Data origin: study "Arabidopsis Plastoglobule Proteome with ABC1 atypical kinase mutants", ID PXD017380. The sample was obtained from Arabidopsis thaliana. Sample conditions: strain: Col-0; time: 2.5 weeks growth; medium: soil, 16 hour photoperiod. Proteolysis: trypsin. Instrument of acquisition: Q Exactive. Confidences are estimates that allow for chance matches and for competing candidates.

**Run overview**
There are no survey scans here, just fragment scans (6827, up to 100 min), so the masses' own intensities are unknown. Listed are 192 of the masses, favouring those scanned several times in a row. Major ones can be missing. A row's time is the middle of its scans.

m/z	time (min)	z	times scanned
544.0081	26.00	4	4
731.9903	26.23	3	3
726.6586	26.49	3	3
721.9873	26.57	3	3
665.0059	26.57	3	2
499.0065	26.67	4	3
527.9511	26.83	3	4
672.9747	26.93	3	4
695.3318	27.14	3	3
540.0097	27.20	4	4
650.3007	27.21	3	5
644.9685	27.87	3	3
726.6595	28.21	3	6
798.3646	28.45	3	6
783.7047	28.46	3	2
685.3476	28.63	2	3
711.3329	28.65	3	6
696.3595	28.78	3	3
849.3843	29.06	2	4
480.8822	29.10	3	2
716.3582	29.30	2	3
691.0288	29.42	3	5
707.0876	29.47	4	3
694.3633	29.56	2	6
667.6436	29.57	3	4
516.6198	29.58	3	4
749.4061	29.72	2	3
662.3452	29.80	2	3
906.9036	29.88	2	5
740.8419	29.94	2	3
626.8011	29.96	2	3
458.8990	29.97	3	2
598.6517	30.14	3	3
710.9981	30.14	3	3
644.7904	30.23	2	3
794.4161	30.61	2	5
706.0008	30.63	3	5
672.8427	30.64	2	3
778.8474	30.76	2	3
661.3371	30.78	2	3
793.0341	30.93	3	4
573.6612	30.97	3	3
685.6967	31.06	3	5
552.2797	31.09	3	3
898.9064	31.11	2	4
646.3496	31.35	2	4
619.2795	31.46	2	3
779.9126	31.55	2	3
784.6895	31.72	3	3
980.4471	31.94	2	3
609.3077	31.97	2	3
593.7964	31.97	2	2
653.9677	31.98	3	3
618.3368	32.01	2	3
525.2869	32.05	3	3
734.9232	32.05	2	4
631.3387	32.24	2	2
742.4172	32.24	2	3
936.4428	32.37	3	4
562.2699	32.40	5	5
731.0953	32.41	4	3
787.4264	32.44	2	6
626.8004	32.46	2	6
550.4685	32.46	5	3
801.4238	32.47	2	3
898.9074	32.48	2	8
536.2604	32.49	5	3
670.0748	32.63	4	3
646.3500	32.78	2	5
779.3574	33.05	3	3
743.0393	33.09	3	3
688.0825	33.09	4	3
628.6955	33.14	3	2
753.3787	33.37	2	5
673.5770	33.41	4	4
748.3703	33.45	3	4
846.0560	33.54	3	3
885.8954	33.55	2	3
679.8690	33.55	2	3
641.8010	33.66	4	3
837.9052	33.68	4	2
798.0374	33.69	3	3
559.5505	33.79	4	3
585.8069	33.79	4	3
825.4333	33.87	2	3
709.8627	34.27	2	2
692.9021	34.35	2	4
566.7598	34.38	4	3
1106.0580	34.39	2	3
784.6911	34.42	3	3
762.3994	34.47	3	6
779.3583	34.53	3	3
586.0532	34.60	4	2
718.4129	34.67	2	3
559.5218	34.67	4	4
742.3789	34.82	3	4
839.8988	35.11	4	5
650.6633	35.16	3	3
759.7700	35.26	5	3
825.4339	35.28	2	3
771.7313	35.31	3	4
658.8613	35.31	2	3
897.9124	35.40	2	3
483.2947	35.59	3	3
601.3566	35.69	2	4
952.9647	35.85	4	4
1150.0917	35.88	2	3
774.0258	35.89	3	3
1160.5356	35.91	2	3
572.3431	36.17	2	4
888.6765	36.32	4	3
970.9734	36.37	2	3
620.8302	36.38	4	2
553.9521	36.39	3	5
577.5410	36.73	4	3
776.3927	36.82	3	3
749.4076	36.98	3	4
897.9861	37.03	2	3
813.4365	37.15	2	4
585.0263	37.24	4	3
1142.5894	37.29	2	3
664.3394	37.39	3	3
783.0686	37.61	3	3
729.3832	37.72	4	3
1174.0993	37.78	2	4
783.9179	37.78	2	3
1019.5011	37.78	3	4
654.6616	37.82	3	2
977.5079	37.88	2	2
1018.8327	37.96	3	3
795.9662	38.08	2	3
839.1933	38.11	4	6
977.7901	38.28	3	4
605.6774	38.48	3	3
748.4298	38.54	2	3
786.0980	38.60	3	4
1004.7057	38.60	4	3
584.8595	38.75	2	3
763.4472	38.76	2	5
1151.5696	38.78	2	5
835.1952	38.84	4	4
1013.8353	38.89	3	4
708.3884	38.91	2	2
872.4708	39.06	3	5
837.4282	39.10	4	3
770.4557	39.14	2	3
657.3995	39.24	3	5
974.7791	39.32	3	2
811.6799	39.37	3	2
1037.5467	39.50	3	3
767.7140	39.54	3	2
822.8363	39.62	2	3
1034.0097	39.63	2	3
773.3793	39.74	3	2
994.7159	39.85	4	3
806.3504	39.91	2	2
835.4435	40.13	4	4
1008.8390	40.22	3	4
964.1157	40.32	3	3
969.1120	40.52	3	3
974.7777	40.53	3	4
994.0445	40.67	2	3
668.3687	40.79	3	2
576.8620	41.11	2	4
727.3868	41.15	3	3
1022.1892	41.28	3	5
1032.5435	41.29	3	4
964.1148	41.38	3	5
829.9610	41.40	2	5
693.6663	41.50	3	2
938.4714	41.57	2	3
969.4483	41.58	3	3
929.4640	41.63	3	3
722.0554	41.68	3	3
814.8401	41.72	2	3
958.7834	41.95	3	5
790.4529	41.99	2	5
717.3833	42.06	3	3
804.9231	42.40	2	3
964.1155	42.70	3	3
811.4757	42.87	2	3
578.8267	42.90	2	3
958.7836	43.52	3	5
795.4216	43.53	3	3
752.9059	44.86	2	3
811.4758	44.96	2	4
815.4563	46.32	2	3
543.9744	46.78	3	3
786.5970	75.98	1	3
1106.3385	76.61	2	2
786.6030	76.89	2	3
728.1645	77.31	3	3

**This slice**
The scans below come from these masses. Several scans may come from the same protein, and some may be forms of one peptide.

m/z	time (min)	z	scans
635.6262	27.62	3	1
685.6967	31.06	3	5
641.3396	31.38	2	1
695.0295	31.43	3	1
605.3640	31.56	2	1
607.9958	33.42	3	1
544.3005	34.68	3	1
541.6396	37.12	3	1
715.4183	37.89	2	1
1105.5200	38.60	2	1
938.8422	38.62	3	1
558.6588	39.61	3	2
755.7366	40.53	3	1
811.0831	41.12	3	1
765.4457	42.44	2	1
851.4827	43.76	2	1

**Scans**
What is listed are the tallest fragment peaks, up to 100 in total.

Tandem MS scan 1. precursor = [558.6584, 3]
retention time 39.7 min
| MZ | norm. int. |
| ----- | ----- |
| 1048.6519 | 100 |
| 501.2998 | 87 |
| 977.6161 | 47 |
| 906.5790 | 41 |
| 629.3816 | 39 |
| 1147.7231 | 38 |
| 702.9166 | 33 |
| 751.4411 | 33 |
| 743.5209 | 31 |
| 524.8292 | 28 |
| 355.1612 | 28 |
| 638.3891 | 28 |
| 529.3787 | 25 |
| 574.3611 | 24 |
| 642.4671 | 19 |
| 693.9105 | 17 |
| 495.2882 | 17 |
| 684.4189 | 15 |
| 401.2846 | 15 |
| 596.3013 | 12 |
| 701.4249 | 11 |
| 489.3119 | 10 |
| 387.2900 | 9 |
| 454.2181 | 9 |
Potential peptides:
1. ATPEQVAAYTLKLLR, 99%
Protein: Fructose-bisphosphate aldolase 2, chloroplastic (FBA2, Q944G9)
Marked peaks:
401.2846: y3 +LLR
529.3787: y4 +K
642.4671: y5 +L
743.5209: y6 +T
906.5790: y7 +Y
977.6161: y8 +A
489.3119: y8²⁺
1048.6519: y9 +A
524.8292: y9²⁺
1147.7231: y10 +V
574.3611: y10²⁺
638.3891: y11²⁺ +Q
702.9166: y12²⁺ +E
751.4411: y13²⁺ +P
501.2998: y13³⁺
629.3816: y11-H2O²⁺
693.9105: y12-H2O²⁺
355.1612: PEQ internal
596.3013: PEQVAA internal

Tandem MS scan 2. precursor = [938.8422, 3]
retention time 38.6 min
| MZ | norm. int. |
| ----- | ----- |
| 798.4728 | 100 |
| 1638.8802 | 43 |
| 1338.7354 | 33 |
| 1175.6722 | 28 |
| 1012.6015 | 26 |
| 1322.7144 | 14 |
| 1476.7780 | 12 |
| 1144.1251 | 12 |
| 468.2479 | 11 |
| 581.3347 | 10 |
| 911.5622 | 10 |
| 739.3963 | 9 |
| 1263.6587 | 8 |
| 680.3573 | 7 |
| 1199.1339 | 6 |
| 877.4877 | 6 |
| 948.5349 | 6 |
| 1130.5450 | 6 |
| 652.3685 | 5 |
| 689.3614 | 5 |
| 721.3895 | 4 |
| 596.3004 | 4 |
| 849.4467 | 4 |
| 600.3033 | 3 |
Potential peptides:
1. AVTEQAGVLAHVSNVYYTIPQIELAK, 90%
Protein: Acetylornithine aminotransferase, chloroplastic/mitochondrial (WIN1, Q9M8M7)
Marked peaks:
798.4728: y7
911.5622: y8 +I
1012.6015: y9 +T
1175.6722: y10 +Y
1338.7354: y11 +Y
1638.8802: y14 +SNV
1322.7144: y24²⁺
600.3033: b6
1263.6587: b13
689.3614: b14²⁺ +N
1476.7780: b15 +V
1199.1339: y22-NH3²⁺
680.3573: b14-H2O²⁺
468.2479: PQIE internal
581.3347: PQIEL internal
652.3685: PQIELA internal

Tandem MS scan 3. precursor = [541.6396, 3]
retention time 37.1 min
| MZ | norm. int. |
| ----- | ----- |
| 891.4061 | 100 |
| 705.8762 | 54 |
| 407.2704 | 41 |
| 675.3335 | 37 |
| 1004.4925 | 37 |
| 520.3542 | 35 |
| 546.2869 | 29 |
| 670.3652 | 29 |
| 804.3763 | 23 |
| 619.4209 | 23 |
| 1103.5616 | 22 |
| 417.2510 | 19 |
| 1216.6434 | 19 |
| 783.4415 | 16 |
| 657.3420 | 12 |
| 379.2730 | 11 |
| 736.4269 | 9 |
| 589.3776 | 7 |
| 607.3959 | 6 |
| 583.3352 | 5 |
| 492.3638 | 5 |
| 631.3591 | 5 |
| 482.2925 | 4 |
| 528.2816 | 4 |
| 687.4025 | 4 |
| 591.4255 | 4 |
Potential peptides:
1. IVPPLVISEEEIER, 99%
Protein: Acetylornithine aminotransferase, chloroplastic/mitochondrial (WIN1, Q9M8M7)
Marked peaks:
417.2510: y3 +IER
546.2869: y4 +E
675.3335: y5 +E
804.3763: y6 +E
891.4061: y7 +S
1004.4925: y8 +I
1103.5616: y9 +V
1216.6434: y10 +L
657.3420: y11²⁺ +P
705.8762: y12²⁺ +P
407.2704: b4
520.3542: b5 +L
619.4209: b6 +V
528.2816: y4-H2O
379.2730: a4
591.4255: a6

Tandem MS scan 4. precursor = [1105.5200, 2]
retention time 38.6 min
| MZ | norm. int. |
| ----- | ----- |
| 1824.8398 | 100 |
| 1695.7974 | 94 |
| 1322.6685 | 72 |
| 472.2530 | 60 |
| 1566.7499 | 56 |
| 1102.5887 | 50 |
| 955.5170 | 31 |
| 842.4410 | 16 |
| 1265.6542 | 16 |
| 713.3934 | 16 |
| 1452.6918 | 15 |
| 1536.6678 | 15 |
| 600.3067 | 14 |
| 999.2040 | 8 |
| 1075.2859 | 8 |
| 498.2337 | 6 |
Potential peptides:
1. ASNLEEDEGYFLELQPAER, 99%
Protein: Alternative NAD(P)H-ubiquinone oxidoreductase C1, chloroplastic/mitochondrial (NDC1, Q8GXR9)
Marked peaks:
472.2530: y4
600.3067: y5 +Q
713.3934: y6 +L
842.4410: y7 +E
955.5170: y8 +L
1102.5887: y9 +F
1265.6542: y10 +Y
1322.6685: y11 +G
1566.7499: y13 +DE
1695.7974: y14 +E
1824.8398: y15 +E

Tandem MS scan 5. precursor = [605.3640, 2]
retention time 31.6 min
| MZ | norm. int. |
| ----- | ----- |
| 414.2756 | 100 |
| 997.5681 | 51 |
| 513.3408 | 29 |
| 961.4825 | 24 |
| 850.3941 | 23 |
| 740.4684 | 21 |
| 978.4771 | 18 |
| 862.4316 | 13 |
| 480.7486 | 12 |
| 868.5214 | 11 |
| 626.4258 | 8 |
Potential peptides:
1. LVEQNIVPGIK, 99%
Protein: Fructose-bisphosphate aldolase 2, chloroplastic (FBA2, Q944G9) (or a close relative)
Marked peaks:
414.2756: y4
513.3408: y5 +V
626.4258: y6 +I
740.4684: y7 +N
868.5214: y8 +Q
997.5681: y9 +E

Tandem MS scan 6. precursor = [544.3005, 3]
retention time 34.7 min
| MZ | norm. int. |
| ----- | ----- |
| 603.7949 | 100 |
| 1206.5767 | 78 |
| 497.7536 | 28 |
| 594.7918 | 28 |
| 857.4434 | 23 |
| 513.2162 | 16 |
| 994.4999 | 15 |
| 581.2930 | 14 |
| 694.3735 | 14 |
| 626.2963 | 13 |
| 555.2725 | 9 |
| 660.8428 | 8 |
Potential peptides:
1. IVVIPDHYIFTADK, 90%
Protein: 3-isopropylmalate dehydratase large subunit, chloroplastic (IIL1, Q94AR8)
Marked peaks:
581.2930: y5
694.3735: y6 +I
857.4434: y7 +Y
994.4999: y8 +H
497.7536: y8²⁺
555.2725: y9²⁺ +D
1206.5767: y10 +P
603.7949: y10²⁺
594.7918: y10-H2O²⁺
626.2963: PDHYI internal

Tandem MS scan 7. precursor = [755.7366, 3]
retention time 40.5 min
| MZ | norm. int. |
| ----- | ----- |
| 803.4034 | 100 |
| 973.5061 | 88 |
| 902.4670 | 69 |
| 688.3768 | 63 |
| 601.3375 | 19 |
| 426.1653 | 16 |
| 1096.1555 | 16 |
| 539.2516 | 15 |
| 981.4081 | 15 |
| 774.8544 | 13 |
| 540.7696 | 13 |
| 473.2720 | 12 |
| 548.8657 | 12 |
Potential peptides:
1. FDYILTQQALVAVDSGAAINR, 90%
Protein: Ketol-acid reductoisomerase, chloroplastic (At3g58610, Q05758)
Marked peaks:
601.3375: y6
688.3768: y7 +S
803.4034: y8 +D
902.4670: y9 +V
973.5061: y10 +A
426.1653: b3 +FDY
539.2516: b4 +I

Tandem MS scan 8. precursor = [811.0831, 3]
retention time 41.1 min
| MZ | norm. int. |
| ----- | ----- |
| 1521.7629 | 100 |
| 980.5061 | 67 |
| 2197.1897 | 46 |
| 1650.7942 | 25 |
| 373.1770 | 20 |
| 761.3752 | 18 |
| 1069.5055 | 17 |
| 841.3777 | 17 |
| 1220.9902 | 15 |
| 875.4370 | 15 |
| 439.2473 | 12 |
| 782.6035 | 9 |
Potential peptides:
1. DSGLVPIVEPEILLDGEHDIDR, 90%
Protein: Fructose-bisphosphate aldolase 2, chloroplastic (FBA2, Q944G9)
Marked peaks:
841.3777: y7
1069.5055: y9 +LD
1521.7629: y13
761.3752: y13²⁺
1650.7942: y14 +E
875.4370: y15²⁺ +V
980.5061: y17²⁺ +PI
373.1770: b4

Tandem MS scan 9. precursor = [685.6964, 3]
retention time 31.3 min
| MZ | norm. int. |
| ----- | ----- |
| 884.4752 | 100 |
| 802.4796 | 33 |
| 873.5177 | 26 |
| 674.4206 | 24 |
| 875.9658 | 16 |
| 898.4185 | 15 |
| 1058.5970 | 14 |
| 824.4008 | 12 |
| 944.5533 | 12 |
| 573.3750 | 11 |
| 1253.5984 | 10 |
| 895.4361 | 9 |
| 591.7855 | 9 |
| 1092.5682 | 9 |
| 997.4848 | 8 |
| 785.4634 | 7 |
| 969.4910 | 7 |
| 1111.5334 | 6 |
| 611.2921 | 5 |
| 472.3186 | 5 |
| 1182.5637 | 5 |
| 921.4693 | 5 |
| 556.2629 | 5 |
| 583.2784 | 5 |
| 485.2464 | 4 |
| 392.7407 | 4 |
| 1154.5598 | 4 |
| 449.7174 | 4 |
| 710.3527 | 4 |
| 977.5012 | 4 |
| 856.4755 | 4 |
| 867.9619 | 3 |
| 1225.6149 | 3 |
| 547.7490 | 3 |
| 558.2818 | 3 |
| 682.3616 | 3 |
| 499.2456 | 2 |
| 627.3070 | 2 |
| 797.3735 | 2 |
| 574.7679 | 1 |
Potential peptides:
1. TWGGRPENVNAAQTTLLAR, 99%
Protein: Fructose-bisphosphate aldolase 2, chloroplastic (FBA2, Q944G9)
Marked peaks:
472.3186: y4
573.3750: y5 +T
674.4206: y6 +T
802.4796: y7 +Q
873.5177: y8 +A
944.5533: y9 +A
1058.5970: y10 +N
884.4752: y17²⁺
558.2818: b5
898.4185: b8 +PEN
449.7174: b8²⁺
997.4848: b9 +V
499.2456: b9²⁺
1111.5334: b10 +N
556.2629: b10²⁺
1182.5637: b11 +A
591.7855: b11²⁺
1253.5984: b12 +A
627.3070: b12²⁺
785.4634: y7-NH3
392.7407: y7-H2O²⁺
875.9658: y17-NH3²⁺
547.7490: b10-NH3²⁺
583.2784: b11-NH3²⁺
969.4910: a9
1225.6149: a12

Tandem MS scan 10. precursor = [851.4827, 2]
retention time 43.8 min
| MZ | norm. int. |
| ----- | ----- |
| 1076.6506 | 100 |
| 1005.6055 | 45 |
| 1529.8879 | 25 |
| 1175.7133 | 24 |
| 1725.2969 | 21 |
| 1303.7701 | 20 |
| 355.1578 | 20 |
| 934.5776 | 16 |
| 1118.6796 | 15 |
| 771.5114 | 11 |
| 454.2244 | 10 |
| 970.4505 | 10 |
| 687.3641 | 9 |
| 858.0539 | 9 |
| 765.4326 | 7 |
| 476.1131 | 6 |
Compared with scan 1, this peptide measures about 28.00 Da heavier. Shifted by that mass: scan 1's y6 to 771.5114, y7 to 934.5776, y8 to 1005.6055, y9 to 1076.6506, y10 to 1175.7133.
Potential peptides:
1. ATPEQVAAYTLK[Formyl]LLR, 60%
2. ATPEQVAAYT[Formyl]LKLLR, 30%
The fragments leave the site open.
Protein: Fructose-bisphosphate aldolase 2, chloroplastic (FBA2, Q944G9)
Marked peaks (first sequence):
771.5114: y6
934.5776: y7 +Y
1005.6055: y8 +A
1076.6506: y9 +A
1175.7133: y10 +V
1303.7701: y11 +Q
1529.8879: y13 +PE
765.4326: y13²⁺

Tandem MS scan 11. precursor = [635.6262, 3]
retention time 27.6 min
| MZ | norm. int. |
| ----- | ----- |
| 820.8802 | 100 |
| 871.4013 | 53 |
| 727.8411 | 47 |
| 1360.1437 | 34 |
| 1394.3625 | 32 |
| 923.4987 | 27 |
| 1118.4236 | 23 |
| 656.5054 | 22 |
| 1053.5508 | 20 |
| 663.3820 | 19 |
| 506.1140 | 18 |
Potential peptides:
1. YTGEGESEEAK[Methyl]EGMFVK, 15%
2. YTGEGESEEAKE[Methyl]GMFVK, 15%
The fragments leave the site open.
Protein: Fructose-bisphosphate aldolase 2, chloroplastic (FBA2, Q944G9) (or a close relative), if the peptide is right
Marked peaks (first sequence):
923.4987: y8
727.8411: y13²⁺
820.8802: y15²⁺ +GE
871.4013: y16²⁺ +T

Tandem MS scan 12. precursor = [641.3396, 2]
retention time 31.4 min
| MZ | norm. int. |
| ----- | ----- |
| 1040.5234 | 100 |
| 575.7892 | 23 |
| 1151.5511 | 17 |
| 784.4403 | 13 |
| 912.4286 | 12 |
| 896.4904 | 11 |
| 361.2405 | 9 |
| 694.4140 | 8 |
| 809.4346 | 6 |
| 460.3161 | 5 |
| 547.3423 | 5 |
Potential peptides:
1. IQGSSDFSVLTK, 99%
Protein: Probable 2-carboxy-D-arabinitol-1-phosphatase (At5g22620, Q9FNJ9)
Marked peaks:
361.2405: y3 +LTK
460.3161: y4 +V
547.3423: y5 +S
694.4140: y6 +F
809.4346: y7 +D
1040.5234: y10 +GSS
1151.5511: y11-NH3
575.7892: y11-H2O²⁺

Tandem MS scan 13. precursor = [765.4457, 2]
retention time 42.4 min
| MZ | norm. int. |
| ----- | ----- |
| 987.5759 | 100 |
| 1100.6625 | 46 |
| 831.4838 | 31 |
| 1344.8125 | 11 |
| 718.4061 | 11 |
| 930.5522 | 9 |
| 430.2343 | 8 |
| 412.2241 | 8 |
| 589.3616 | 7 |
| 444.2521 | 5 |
Potential peptides:
1. IDRRLYIGLPDAK, 90%
Protein: ATP-dependent zinc metalloprotease FTSH 12, chloroplastic (FTSH12, Q9SAJ3)
Marked peaks:
430.2343: y4
930.5522: b7
987.5759: b8 +G
1100.6625: b9 +L
412.2241: y4-H2O

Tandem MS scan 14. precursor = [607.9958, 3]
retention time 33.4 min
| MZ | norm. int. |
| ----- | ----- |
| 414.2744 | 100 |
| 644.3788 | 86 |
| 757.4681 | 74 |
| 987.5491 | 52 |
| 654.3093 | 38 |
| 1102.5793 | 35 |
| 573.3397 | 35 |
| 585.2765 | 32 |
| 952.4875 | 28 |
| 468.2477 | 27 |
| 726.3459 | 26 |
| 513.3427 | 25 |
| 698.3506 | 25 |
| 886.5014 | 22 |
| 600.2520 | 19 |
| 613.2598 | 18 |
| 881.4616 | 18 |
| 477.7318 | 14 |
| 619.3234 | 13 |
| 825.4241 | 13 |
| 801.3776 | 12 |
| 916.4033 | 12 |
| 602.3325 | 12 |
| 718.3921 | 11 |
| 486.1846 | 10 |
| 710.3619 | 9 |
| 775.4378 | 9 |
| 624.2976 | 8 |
Potential peptides:
1. KM[Oxidation]VDVLVEQNIVPGIK + an aluminium ion in place of three protons (+23.958 Da) (site open), 40%
Protein: Fructose-bisphosphate aldolase 2, chloroplastic (FBA2, Q944G9) (or a close relative), if the peptide is right
Marked peaks:
414.2744: y4
513.3427: y5 +V
613.2598: b5
726.3459: b6 +L
825.4241: b7 +V
477.7318: b8²⁺ +E
698.3506: a6

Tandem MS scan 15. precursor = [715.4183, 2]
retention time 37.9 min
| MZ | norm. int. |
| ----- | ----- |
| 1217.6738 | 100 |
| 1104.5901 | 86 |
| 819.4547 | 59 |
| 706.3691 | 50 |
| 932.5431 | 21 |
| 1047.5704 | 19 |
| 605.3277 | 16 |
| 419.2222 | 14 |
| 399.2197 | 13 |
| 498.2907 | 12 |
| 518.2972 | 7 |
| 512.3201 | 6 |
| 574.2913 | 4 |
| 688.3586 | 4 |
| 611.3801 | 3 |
Potential peptides:
1. LVLGDIITSVNGTK, 99%
Protein: Protease Do-like 1, chloroplastic (DEGP1, O22609)
Marked peaks:
419.2222: y4
518.2972: y5 +V
605.3277: y6 +S
706.3691: y7 +T
819.4547: y8 +I
932.5431: y9 +I
1047.5704: y10 +D
1104.5901: y11 +G
1217.6738: y12 +L
498.2907: b5
611.3801: b6 +I
688.3586: y7-H2O

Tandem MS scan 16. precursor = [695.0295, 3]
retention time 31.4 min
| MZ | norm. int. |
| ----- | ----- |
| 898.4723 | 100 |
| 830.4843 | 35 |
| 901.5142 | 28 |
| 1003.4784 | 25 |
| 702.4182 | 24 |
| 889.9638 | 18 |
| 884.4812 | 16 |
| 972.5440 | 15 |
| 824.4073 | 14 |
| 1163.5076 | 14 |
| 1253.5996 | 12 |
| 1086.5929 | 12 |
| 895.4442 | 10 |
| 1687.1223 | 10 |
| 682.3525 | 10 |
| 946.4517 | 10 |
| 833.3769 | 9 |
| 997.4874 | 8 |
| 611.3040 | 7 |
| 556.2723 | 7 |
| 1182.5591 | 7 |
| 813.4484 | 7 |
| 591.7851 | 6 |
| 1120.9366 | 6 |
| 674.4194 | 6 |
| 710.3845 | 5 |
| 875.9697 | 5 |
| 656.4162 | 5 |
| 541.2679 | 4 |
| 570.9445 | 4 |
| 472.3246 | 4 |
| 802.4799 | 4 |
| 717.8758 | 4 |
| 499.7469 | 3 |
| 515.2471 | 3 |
Potential peptides:
1. TWGGRPENVNAAQT[Formyl]TLLAR, 20%
2. TWGGRPENVNAAQTT[Formyl]LLAR, 20%
The fragments leave the site open.
Protein: Fructose-bisphosphate aldolase 2, chloroplastic (FBA2, Q944G9), if the peptide is right
Marked peaks (first sequence):
472.3246: y4
702.4182: y6 +T[Formyl]T
830.4843: y7 +Q
901.5142: y8 +A
972.5440: y9 +A
1086.5929: y10 +N
898.4723: y17²⁺
997.4874: b9
556.2723: b10²⁺ +N
1182.5591: b11 +A
591.7851: b11²⁺
1253.5996: b12 +A
813.4484: y7-NH3
884.4812: y8-NH3
889.9638: y17-NH3²⁺
946.4517: b18-NH3²⁺

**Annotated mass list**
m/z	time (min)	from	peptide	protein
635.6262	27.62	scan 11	YTGEGESEEAK[Methyl]EGMFVK (only a guess)	FBA2 (or a close relative), if the peptide is right
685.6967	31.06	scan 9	TWGGRPENVNAAQTTLLAR	FBA2
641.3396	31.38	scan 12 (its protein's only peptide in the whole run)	IQGSSDFSVLTK	At5g22620 (rests on one peptide)
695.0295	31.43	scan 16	TWGGRPENVNAAQT[Formyl]TLLAR (only a guess)	FBA2, if the peptide is right
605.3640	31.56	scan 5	LVEQNIVPGIK	FBA2 (or a close relative)
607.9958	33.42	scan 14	KM[Oxidation]VDVLVEQNIVPGIK with an aluminium ion in place of three protons (+23.958 Da); the site is not settled (only a guess)	FBA2 (or a close relative), if the peptide is right
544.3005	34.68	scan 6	IVVIPDHYIFTADK	IIL1
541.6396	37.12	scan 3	IVPPLVISEEEIER	WIN1
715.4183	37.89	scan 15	LVLGDIITSVNGTK	DEGP1
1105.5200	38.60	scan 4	ASNLEEDEGYFLELQPAER	NDC1
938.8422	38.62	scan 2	AVTEQAGVLAHVSNVYYTIPQIELAK	WIN1
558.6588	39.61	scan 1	ATPEQVAAYTLKLLR	FBA2
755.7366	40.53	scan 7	FDYILTQQALVAVDSGAAINR	At3g58610
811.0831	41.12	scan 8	DSGLVPIVEPEILLDGEHDIDR	FBA2
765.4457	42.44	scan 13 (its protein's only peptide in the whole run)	IDRRLYIGLPDAK	FTSH12 (rests on one peptide)
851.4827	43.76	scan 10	ATPEQVAAYTLK[Formyl]LLR (site uncertain)	FBA2

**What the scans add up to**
- Scans 1, 5, 8, 9 and 10: 4 peptides of Fructose-bisphosphate aldolase 2, chloroplastic (FBA2, Q944G9). These scans cover residues 136-146, 217-238, 281-295 and 348-366 of its 398 residues. 1 of the peptides could also come from a close relative. Scans 11, 14 and 16 may belong here too.
- Scans 2 and 3: 2 peptides of Acetylornithine aminotransferase, chloroplastic/mitochondrial (WIN1, Q9M8M7). These scans cover residues 118-143 and 431-444 of its 457 residues.